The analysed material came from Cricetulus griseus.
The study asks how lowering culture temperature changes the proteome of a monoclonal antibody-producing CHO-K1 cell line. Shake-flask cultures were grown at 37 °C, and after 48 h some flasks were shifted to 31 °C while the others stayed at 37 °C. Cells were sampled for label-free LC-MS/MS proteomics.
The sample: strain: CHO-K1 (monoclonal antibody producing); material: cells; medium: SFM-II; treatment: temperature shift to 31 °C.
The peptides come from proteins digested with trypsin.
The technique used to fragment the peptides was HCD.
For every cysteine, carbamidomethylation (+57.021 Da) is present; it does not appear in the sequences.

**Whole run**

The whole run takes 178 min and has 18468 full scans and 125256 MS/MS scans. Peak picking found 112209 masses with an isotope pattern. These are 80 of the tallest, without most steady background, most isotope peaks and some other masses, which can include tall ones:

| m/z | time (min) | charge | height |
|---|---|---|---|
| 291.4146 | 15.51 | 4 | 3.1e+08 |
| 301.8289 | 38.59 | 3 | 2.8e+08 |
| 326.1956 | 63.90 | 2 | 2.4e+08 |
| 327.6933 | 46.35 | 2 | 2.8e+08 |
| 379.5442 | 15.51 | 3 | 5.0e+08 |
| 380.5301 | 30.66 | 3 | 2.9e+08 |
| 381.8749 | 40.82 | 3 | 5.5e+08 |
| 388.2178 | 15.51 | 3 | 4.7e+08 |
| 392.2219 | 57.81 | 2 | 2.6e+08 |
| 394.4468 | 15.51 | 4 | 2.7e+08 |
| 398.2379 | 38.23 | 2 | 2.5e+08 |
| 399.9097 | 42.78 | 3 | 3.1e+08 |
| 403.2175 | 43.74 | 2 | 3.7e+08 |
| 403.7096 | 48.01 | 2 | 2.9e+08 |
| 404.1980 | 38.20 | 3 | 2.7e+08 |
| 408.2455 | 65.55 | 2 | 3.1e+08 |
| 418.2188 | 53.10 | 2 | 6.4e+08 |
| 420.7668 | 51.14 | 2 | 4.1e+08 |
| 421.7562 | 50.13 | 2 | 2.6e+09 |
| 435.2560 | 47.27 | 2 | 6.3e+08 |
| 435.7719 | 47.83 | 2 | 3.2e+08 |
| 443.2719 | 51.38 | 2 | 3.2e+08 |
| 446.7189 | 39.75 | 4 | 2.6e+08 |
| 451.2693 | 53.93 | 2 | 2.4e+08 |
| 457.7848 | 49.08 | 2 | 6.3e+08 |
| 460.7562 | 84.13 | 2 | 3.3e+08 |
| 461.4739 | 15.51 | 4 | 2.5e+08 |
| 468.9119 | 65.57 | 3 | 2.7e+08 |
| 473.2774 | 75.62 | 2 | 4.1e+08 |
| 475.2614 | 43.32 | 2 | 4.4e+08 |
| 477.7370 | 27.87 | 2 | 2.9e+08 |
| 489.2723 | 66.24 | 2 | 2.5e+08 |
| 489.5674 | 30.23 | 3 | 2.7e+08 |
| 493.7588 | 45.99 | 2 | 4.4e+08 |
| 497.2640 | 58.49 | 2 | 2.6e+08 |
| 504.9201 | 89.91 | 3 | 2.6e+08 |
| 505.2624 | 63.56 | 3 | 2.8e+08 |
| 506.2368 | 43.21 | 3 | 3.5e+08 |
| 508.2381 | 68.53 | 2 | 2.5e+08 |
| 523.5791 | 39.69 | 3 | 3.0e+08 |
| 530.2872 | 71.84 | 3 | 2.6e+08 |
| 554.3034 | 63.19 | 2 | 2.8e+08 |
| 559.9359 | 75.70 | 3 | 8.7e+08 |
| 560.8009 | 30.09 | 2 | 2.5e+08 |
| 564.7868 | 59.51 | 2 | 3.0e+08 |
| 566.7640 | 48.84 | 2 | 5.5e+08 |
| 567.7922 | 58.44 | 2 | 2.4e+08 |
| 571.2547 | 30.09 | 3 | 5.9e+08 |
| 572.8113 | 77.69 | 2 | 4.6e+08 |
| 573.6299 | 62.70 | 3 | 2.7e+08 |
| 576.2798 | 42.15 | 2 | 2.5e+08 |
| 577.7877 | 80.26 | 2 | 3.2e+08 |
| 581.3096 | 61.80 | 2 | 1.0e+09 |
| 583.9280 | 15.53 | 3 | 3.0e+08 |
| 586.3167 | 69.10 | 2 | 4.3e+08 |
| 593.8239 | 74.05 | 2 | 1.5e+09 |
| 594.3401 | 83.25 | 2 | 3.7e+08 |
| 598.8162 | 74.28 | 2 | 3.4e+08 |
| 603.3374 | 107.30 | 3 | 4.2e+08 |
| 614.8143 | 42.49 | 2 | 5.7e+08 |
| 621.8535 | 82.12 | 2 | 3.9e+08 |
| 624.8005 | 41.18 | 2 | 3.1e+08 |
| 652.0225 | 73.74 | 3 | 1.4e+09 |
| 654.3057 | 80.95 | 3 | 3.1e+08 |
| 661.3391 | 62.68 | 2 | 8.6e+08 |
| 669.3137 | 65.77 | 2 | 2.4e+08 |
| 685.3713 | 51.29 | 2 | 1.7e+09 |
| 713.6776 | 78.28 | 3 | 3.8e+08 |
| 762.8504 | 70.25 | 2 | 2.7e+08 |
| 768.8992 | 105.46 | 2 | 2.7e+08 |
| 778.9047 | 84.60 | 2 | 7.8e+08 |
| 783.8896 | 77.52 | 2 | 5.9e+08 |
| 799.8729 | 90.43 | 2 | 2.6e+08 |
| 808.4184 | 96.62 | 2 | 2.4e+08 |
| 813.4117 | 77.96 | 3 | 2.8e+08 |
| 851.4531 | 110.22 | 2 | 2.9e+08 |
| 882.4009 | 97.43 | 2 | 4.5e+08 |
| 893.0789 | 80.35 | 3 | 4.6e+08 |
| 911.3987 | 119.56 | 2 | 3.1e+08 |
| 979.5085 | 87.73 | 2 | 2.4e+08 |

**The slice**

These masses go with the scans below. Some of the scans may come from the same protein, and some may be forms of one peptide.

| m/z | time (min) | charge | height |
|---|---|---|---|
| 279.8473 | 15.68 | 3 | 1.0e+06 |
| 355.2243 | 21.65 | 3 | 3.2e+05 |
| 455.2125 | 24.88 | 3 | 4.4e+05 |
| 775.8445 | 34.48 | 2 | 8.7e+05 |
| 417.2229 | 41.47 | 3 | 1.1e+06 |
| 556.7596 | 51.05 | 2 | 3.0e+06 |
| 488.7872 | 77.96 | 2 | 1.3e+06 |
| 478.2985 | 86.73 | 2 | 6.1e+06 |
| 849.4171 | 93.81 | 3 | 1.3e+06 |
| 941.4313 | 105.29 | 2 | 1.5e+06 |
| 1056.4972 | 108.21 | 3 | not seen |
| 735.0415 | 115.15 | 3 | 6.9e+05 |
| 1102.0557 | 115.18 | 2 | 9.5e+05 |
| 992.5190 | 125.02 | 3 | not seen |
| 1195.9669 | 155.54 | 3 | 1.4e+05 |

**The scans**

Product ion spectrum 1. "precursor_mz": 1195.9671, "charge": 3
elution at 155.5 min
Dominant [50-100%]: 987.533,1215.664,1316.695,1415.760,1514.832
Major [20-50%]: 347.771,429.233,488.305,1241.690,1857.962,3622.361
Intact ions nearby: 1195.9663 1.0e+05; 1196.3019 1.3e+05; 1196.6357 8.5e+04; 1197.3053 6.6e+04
Shortlist: {"SVLELGSGTGAVGLMAATLGADVVVTDLEELQDLLK at M+1": "60%", "something else": "40%"}
Peak annotations: 429.233 [b4+], 488.305 [y4+], 987.533 [y8+], 1316.695 [y11+], 1415.760 [y12+], 1514.832 [y13+]

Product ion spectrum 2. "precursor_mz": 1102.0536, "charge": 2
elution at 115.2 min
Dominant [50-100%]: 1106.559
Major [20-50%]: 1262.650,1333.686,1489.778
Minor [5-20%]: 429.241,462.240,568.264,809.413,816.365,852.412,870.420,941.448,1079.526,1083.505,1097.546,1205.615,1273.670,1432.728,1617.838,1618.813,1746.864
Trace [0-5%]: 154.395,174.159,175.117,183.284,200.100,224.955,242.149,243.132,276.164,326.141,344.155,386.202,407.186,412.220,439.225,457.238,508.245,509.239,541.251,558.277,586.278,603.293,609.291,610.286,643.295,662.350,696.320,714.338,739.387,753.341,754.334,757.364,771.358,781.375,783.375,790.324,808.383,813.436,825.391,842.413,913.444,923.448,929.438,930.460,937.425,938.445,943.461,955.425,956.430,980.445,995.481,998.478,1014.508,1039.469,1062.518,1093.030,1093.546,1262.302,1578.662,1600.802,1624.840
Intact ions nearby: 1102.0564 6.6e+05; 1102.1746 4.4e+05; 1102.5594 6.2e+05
Shortlist: {"AGGTGLEQGVAGVPAEFSIWTR": "99%"}
Peak annotations: 175.117 [y1+], 243.132 [int LE], 276.164 [y2+], 326.141 [b5-H2O+], 344.155 [b5+], 429.241 [a6+], 439.225 [b6-H2O+], 457.238 [b6+], 462.240 [y3+], 568.264 [b7-H2O+], 586.278 [b7+], 662.350 [y5+], 696.320 [b8-H2O+], 714.338 [b8+], 753.341 [b9-H2O+], 754.334 [b9-NH3+], 771.358 [b9+], 809.413 [y15++], 852.412 [b10-H2O+], 870.420 [b10+], 923.448 [b11-H2O+], 930.460 [y17++], 941.448 [b11+], 998.478 [b12+], 1079.526 [b13-H2O+], 1093.030 [precursor-H2O++], 1093.546 [precursor-NH3++], 1097.546 [b13+], 1106.559 [y9+], 1205.615 [y10+], 1262.650 [y11+], 1333.686 [y12+], 1432.728 [y13+], 1489.778 [y14+], 1600.802 [y15-NH3+], 1617.838 [y15+], 1746.864 [y16+]

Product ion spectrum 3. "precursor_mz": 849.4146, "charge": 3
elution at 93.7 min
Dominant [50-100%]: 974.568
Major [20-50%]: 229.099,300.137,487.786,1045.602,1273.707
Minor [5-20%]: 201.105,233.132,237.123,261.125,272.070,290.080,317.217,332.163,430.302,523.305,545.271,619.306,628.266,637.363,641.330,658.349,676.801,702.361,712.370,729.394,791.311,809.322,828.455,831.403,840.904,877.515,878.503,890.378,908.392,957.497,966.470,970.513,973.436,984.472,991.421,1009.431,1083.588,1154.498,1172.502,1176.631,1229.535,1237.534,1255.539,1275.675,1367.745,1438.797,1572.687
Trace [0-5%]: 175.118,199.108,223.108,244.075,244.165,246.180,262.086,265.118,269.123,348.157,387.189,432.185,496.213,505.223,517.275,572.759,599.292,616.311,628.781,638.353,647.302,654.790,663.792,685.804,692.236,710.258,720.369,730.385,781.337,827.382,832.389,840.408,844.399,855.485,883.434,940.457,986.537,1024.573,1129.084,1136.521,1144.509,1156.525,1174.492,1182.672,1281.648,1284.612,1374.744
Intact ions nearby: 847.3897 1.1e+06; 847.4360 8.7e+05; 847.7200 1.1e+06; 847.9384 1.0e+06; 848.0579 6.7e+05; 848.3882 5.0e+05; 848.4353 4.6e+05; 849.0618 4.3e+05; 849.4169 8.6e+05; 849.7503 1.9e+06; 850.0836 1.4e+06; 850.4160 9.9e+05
Shortlist: {"ECPEGHVVTYTPMAPGNYLIAVK": "99%"}
Peak annotations: 199.108 [int TP], 201.105 [int PM-CO], 229.099 [int PM], 237.123 [int TY-CO], 246.180 [y2+], 262.086 [a2+], 265.118 [int TY], 269.123 [int PGN], 272.070 [b2-H2O+], 290.080 [b2+], 300.137 [int PMA], 317.217 [y3+], 430.302 [y4+], 432.185 [int PGNY], 487.786 [y9++], 496.213 [b9-H2O++], 505.223 [b9++], 523.305 [y10++], 545.271 [int PGNYL], 628.266 [b11-H2O++], 676.801 [b12-H2O++], 685.804 [b12++], 692.236 [b6-H2O+], 710.258 [b6+], 791.311 [b7-H2O+], 809.322 [b7+], 877.515 [y8+], 890.378 [b8-H2O+], 908.392 [b8+], 974.568 [y9+], 991.421 [b9-H2O+], 1009.431 [b9+], 1045.602 [y10+], 1129.084 [y21++], 1144.509 [a10+], 1154.498 [b10-H2O+], 1172.502 [b10+], 1176.631 [y11+], 1255.539 [b11-H2O+], 1273.707 [y12+], 1374.744 [y13+], 1572.687 [b14+]

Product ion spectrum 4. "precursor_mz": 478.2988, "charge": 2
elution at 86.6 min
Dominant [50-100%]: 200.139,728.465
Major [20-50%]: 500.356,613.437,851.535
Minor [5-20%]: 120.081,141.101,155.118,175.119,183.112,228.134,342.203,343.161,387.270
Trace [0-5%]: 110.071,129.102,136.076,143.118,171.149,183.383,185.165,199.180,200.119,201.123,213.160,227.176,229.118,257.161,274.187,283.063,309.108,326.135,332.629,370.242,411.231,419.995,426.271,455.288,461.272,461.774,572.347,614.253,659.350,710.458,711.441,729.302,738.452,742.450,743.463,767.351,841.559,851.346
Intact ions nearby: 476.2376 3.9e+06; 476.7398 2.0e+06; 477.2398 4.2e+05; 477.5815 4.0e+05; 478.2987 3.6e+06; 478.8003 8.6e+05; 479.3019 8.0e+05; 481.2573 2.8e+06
Shortlist: {"NIDILIVR": "99%"}
Peak annotations: 175.119 [y1+], 185.165 [int IV-CO], 199.180 [int IL-CO], 200.139 [a2+], 201.123 [int ID-CO], 213.160 [int IV], 227.176 [int IL], 228.134 [b2+], 229.118 [int ID], 257.161 [y2-NH3+], 274.187 [y2+], 326.135 [b3-NH3+], 342.203 [int IDI], 343.161 [b3+], 370.242 [y3-NH3+], 387.270 [y3+], 455.288 [int IDIL], 500.356 [y4+], 613.437 [y5+], 710.458 [y6-H2O+], 711.441 [y6-NH3+], 728.465 [y6+], 841.559 [y7+]

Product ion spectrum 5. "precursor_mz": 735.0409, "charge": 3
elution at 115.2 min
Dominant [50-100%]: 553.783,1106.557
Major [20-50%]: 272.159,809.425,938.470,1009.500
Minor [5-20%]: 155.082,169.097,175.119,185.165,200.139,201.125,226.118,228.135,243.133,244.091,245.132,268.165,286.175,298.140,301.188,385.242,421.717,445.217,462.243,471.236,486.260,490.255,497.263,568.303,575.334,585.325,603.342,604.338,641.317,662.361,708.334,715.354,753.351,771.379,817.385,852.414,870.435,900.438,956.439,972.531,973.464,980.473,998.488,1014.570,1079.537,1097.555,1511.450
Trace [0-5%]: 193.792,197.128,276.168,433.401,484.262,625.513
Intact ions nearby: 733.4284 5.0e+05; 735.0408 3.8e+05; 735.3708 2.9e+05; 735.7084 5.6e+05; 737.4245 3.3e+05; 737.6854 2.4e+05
The same neutral mass as scan 2, in a different charge state and at about the same time. Recurring here: scan 2's b10+, b12+, b13+, y1+, y2+, y3+, y5+ and y9+.
Shortlist: {"AGGTGLEQGVAGVPAEFSIWTR": "99%"}
Peak annotations: 169.097 [int PA], 175.119 [y1+], 197.128 [int VP], 228.135 [int GVA], 243.133 [int LE], 268.165 [int VPA], 272.159 [int TGL], 276.168 [y2+], 298.140 [int PAE], 445.217 [y3-NH3+], 462.243 [y3+], 553.783 [y9++], 575.334 [y4+], 662.361 [y5+], 753.351 [b9-H2O+], 809.425 [y6+], 852.414 [b10-H2O+], 870.435 [b10+], 938.470 [y7+], 980.473 [b12-H2O+], 998.488 [b12+], 1009.500 [y8+], 1079.537 [b13-H2O+], 1097.555 [b13+], 1106.557 [y9+]

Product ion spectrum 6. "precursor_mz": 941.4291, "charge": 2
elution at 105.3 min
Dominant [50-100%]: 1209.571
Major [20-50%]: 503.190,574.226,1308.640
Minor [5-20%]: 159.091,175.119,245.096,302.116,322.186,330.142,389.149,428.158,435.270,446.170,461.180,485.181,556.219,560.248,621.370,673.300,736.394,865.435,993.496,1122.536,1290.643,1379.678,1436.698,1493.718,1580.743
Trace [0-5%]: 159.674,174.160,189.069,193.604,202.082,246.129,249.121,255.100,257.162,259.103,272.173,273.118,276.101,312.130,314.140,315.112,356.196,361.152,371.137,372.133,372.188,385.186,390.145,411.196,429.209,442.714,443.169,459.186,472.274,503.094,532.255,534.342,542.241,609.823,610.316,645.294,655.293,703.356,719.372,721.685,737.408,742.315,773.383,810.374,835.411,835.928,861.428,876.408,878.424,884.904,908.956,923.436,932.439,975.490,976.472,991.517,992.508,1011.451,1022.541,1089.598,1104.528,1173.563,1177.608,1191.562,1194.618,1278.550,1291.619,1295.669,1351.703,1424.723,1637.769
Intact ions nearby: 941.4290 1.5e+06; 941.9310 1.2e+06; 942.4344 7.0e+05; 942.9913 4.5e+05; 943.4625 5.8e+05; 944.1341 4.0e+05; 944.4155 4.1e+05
Shortlist: {"[Acetyl]-AMGSGGAVSEQEDSVLFR": "99%"}
Peak annotations: 175.119 [y1+], 189.069 [int MG], 202.082 [int GSG], 245.096 [b2+], 259.103 [int GSGG], 273.118 [int SGGA], 276.101 [int MGS], 302.116 [b3+], 322.186 [y2+], 361.152 [a4+], 371.137 [b4-H2O+], 389.149 [b4+], 428.158 [b5-H2O+], 435.270 [y3+], 446.170 [b5+], 485.181 [b6-H2O+], 503.190 [b6+], 534.342 [y4+], 556.219 [b7-H2O+], 574.226 [b7+], 621.370 [y5+], 655.293 [b8-H2O+], 673.300 [b8+], 719.372 [y6-NH3+], 736.394 [y6+], 742.315 [b9-H2O+], 810.374 [y16-H2O++], 865.435 [y7+], 884.904 [y17++], 932.439 [precursor-H2O++], 975.490 [y8-H2O+], 976.472 [y8-NH3+], 993.496 [y8+], 1104.528 [y9-H2O+], 1122.536 [y9+], 1191.562 [y10-H2O+], 1209.571 [y10+], 1290.643 [y11-H2O+], 1291.619 [y11-NH3+], 1308.640 [y11+], 1379.678 [y12+], 1436.698 [y13+], 1493.718 [y14+], 1580.743 [y15+], 1637.769 [y16+]

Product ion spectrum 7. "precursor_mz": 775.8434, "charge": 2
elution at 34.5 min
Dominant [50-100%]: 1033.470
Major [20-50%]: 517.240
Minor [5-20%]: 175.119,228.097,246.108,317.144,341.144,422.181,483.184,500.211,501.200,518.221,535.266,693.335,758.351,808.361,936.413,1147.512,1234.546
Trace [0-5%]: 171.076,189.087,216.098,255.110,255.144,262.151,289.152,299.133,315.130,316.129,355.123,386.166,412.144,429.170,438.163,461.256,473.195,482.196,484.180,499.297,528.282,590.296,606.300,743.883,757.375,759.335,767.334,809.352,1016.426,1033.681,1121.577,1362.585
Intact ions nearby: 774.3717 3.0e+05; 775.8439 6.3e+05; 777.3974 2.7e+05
Shortlist: {"TSGASNPQDSALCSR": "99%"}
Peak annotations: 171.076 [b2-H2O+], 175.119 [y1+], 189.087 [b2+], 216.098 [int SGA], 228.097 [b3-H2O+], 246.108 [b3+], 262.151 [y2+], 289.152 [a4+], 299.133 [b4-H2O+], 317.144 [b4+], 341.144 [int PQD], 386.166 [b5-H2O+], 422.181 [y3+], 500.211 [b6-H2O+], 517.240 [y9++], 518.221 [b6+], 535.266 [y4+], 606.300 [y5+], 693.335 [y6+], 767.334 [precursor-NH3++], 808.361 [y7+], 936.413 [y8+], 1016.426 [b11+], 1033.470 [y9+], 1147.512 [y10+], 1234.546 [y11+]

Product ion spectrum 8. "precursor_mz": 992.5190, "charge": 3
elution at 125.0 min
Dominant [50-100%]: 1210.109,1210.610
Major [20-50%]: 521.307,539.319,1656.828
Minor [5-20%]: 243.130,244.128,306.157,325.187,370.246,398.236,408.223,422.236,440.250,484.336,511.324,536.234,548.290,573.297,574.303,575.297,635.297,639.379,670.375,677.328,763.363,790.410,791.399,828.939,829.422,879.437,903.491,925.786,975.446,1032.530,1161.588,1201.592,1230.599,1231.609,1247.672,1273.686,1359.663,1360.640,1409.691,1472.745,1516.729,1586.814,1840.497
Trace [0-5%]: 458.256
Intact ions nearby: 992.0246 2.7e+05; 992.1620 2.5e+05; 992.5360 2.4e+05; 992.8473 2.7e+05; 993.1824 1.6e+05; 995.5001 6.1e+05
Shortlist: {"AATLTVPPPEDVQPSAQQLELLELEMR": "90%"}
Peak annotations: 244.128 [b3+], 306.157 [y2+], 325.187 [int VQP], 440.250 [b5-H2O+], 458.256 [b5+], 536.234 [int PPPED], 539.319 [b6-H2O+], 548.290 [y4+], 677.328 [y5+], 790.410 [y6+], 828.939 [y14++], 903.491 [y7+], 1032.530 [y8+], 1161.588 [y20++], 1201.592 [y21-NH3++], 1210.109 [y21++], 1210.610 [y21++ 13C], 1273.686 [y10+]

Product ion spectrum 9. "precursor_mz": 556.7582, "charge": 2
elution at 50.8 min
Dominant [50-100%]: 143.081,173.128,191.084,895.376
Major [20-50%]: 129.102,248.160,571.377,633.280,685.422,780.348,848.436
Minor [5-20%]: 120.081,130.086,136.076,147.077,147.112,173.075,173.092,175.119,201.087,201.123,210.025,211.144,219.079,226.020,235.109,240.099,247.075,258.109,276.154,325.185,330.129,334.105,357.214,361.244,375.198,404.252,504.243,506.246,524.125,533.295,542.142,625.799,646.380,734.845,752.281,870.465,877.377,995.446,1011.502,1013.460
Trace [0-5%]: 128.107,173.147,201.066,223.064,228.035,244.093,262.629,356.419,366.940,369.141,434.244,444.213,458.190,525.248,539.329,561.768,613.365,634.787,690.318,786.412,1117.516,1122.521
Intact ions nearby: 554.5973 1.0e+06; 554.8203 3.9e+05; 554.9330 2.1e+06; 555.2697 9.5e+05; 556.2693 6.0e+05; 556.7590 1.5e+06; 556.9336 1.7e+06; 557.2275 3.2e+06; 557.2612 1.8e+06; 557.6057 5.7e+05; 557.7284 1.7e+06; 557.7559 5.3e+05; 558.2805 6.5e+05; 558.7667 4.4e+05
Shortlist: no reliable match
Some peaks fit a peptide that may have been co-isolated: SIAEEQYSDLEKEK [z=3] - 147.112 [y1+], 201.123 [b2+], 276.154 [y2+], 404.252 [y3+], 533.295 [y4+], 646.380 [y5+], 848.436 [y7+], 1011.502 [y8+]

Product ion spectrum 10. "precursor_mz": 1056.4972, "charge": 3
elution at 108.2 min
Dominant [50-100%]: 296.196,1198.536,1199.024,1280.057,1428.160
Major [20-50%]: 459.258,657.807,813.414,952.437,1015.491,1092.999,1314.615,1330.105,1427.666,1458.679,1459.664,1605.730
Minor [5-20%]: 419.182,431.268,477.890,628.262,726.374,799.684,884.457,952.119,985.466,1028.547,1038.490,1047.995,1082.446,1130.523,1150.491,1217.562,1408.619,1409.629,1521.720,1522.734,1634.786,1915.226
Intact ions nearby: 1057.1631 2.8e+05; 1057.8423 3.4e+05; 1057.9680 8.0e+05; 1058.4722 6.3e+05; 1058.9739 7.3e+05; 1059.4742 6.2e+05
Shortlist: {"LTVPVVYPDGTEQYFGSPSDMASTAEHIR": "90%"}
Peak annotations: 296.196 [b3-H2O+], 459.258 [int PVVY], 657.807 [y12++], 813.414 [y7+], 884.457 [y8+], 1015.491 [y9+], 1130.523 [y10+], 1198.536 [y22++], 1217.562 [y11+], 1280.057 [y23++], 1314.615 [y12+], 1427.666 [y26++], 1428.160 [y26++ 13C], 1458.679 [y14+], 1605.730 [y15+]

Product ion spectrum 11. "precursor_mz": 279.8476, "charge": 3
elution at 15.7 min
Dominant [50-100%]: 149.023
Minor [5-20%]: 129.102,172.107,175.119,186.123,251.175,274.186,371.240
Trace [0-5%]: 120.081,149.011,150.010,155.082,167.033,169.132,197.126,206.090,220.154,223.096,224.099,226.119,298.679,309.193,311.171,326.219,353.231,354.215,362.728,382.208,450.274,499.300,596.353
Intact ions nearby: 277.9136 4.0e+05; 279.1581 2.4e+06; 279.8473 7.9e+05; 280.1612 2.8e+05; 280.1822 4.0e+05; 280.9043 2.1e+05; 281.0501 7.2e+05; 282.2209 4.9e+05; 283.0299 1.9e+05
Shortlist: {"LKPGAPVR": "99%"}
Peak annotations: 175.119 [y1+], 186.123 [y3++], 226.119 [int PGA], 274.186 [y2+], 298.679 [y6++], 353.231 [y3-H2O+], 354.215 [y3-NH3+], 362.728 [y7++], 371.240 [y3+], 450.274 [b5-NH3+], 499.300 [y5+], 596.353 [y6+]

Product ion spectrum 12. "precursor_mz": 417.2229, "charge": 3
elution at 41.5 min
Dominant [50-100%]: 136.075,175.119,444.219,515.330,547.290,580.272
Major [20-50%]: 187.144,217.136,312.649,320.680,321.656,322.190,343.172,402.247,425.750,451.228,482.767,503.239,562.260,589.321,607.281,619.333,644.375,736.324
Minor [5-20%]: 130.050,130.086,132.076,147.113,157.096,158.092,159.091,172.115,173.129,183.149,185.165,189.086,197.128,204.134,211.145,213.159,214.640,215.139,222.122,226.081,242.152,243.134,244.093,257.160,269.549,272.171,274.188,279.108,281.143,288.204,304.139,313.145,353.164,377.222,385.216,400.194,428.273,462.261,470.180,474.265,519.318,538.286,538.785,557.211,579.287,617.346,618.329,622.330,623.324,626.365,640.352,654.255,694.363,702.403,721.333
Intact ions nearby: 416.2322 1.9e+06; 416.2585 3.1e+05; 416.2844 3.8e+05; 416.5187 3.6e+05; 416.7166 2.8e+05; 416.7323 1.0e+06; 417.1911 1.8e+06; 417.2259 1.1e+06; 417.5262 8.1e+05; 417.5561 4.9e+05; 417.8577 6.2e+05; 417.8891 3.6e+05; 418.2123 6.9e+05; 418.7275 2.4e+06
Shortlist: {"GVENPLPDRPR": "99%"}
Peak annotations: 157.096 [b2+], 158.092 [y1-NH3+], 175.119 [y1+], 214.640 [y3++], 272.171 [y2+], 320.680 [y5++], 377.222 [y6++], 425.750 [y7++], 428.273 [y3+], 482.767 [y8++], 538.286 [b10++], 547.290 [y9++], 623.324 [y5-NH3+], 640.352 [y5+]
Likely also present: RADTYELQVR [z=3] - 274.188 [y2+], 343.172 [b3+], 402.247 [y3+], 444.219 [b4+], 515.330 [y4+], 607.281 [b5+], 644.375 [y5+], 736.324 [b6+]

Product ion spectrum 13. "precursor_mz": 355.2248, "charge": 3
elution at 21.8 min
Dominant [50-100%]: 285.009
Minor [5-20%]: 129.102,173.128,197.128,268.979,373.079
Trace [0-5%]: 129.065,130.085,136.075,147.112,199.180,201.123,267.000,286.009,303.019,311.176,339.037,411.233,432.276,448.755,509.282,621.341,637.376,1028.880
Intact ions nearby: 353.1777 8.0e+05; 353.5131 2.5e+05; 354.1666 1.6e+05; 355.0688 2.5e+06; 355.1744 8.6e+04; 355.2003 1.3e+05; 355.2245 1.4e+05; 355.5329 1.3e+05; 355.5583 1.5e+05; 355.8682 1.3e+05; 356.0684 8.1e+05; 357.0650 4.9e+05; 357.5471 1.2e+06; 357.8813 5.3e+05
Shortlist: {"SLLLKPHQK": "85%", "something else": "15%"}
Peak annotations: 129.102 [y1-H2O+], 130.085 [y1-NH3+], 147.112 [y1+], 173.128 [a2+], 201.123 [b2+], 432.276 [y7++], 509.282 [y4+], 637.376 [y5+]

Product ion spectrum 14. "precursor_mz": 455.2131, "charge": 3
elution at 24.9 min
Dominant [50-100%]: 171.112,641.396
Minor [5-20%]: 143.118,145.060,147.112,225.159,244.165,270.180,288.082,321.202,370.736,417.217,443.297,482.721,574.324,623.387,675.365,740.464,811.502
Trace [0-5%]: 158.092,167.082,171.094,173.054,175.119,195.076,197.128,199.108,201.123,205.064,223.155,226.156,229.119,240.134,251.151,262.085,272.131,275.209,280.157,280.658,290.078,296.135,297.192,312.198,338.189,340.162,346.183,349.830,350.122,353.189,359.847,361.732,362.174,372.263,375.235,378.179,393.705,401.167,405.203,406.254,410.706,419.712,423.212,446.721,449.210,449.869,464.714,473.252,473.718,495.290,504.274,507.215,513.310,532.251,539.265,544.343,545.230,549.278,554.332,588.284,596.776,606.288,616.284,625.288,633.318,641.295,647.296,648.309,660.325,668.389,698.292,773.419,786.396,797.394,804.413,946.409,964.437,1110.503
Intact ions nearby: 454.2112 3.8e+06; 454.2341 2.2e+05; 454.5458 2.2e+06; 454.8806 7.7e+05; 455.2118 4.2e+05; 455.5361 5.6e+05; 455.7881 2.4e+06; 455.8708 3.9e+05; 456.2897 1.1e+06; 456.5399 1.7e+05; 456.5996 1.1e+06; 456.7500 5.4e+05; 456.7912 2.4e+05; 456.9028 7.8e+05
Shortlist: {"NGDICETSDKPK": "90%"}
Peak annotations: 147.112 [y1+], 226.156 [y2-H2O+], 244.165 [y2+], 338.189 [y6++], 359.847 [y9+++], 372.263 [y3+], 393.705 [y7-H2O++], 449.210 [precursor-H2O+++], 473.718 [y8-H2O++], 482.721 [y8++], 539.265 [y9++], 574.324 [y5+], 596.776 [y10++], 616.284 [y11-H2O++], 625.288 [y11++], 675.365 [y6+], 786.396 [y7-H2O+], 804.413 [y7+], 964.437 [y8+]
Likely also present: VAVPTPAKK [z=2] - 171.112 [b2+], 270.180 [b3+], 275.209 [y2+], 443.297 [y4+], 544.343 [y5+], 641.396 [y6+], 740.464 [y7+], 811.502 [y8+]

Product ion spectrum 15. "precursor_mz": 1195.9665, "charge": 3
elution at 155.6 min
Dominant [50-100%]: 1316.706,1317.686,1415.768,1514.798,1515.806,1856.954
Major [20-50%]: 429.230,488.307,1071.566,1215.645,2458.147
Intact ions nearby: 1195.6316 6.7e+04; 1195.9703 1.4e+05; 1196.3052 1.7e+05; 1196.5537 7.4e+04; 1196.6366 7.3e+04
Shortlist: {"SVLELGSGTGAVGLMAATLGADVVVTDLEELQDLLK at M+1": "60%", "something else": "40%"}
Peak annotations: 429.230 [b4+], 488.307 [y4+], 1071.566 [b12+], 1215.645 [y10+], 1316.706 [y11+], 1415.768 [y12+], 1514.798 [b17+], 1515.806 [b17+ 13C], 1856.954 [b21+]

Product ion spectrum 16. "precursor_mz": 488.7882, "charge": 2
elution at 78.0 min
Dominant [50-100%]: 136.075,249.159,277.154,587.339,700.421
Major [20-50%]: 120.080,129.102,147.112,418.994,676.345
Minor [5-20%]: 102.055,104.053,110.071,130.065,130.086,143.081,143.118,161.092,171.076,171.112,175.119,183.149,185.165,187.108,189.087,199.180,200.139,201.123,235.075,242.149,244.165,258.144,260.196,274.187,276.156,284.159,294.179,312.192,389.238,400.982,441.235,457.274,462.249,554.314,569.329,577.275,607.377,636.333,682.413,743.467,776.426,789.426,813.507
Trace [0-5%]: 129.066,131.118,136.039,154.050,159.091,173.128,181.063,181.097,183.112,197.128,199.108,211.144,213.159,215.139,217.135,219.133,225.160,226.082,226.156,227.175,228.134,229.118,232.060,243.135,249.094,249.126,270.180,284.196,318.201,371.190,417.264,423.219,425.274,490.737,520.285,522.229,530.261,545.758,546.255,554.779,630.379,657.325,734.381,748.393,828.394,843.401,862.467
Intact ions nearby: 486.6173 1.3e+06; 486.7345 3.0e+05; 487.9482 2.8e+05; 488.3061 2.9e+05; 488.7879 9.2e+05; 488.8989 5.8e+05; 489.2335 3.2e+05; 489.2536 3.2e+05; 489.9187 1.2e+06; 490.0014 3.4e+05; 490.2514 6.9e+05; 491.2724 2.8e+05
Shortlist: {"YLLPTLEK": "99%"}
Peak annotations: 102.055 [E immonium], 129.102 [y1-H2O+], 130.086 [y1-NH3+], 136.075 [Y immonium], 147.112 [y1+], 171.112 [int PT-CO], 181.097 [int PT-H2O], 183.149 [int LP-CO], 197.128 [int TL-H2O], 199.108 [int PT], 199.180 [int LL-CO], 211.144 [int LP], 215.139 [int TL], 227.175 [int LL], 243.135 [int LE], 249.159 [a2+], 258.144 [y2-H2O+], 276.156 [y2+], 277.154 [b2+], 294.179 [int LPT-H2O], 312.192 [int LPT], 389.238 [y3+], 425.274 [int LLPT], 441.235 [int PTLE], 569.329 [y5-H2O+], 587.339 [y5+], 682.413 [y6-H2O+], 700.421 [y6+], 813.507 [y7+]

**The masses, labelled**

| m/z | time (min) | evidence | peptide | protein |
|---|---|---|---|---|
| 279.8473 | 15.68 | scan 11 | LKPGAPVR | Filamin-C isoform 3 (A0A061IKT3) |
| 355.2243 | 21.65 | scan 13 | SLLLKPHQK | Plk1 |
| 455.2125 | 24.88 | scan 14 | NGDICETSDKPK | Survival motor neuron protein (A0A8C2MJF9) |
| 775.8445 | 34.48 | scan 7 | TSGASNPQDSALCSR | Pxn |
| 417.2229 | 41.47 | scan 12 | GVENPLPDRPR | Plk1 |
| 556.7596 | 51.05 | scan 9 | unassigned | - |
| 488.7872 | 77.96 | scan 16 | YLLPTLEK | Caap1 |
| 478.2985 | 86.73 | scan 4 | NIDILIVR | Idh3g |
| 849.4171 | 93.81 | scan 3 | ECPEGHVVTYTPMAPGNYLIAVK | Filamin-C isoform 3 (A0A061IKT3) |
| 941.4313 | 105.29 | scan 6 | [Acetyl]-AMGSGGAVSEQEDSVLFR | Survival motor neuron protein (A0A8C2MJF9) |
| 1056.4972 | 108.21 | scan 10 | LTVPVVYPDGTEQYFGSPSDMASTAEHIR | Sestd1 |
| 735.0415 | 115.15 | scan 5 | AGGTGLEQGVAGVPAEFSIWTR | Filamin-C isoform 3 (A0A061IKT3) |
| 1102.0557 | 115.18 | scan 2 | AGGTGLEQGVAGVPAEFSIWTR | Filamin-C isoform 3 (A0A061IKT3) |
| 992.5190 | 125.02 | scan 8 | AATLTVPPPEDVQPSAQQLELLELEMR | Caap1 |
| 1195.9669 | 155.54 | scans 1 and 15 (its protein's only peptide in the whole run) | SVLELGSGTGAVGLMAATLGADVVVTDLEELQDLLK at M+1 (uncertain) | Vcpkmt, if the peptide is right (rests on one peptide) |

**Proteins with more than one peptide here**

- Scans 2, 3, 5 and 11: 3 peptides of Filamin-C isoform 3 (H671_1g2304, A0A061IKT3). These scans cover residues 242-249, 2258-2279 and 2493-2515 of its 2664 residues.
- Scans 6 and 14: 2 peptides of Survival motor neuron protein (LOC100756440, A0A8C2MJF9). These scans cover residues 2-19 and 53-64 of its 287 residues.
- Scans 8 and 16: 2 peptides of Caspase activity and apoptosis inhibitor 1 isoform X3 (Caap1, A0A061IEQ6). These scans cover residues 85-92 and 325-351 of its 368 residues.
- Scans 12 and 13: 2 peptides of Serine/threonine-protein kinase PLK (Plk1, G3IN30). These scans cover residues 85-93 and 344-354 of its 602 residues.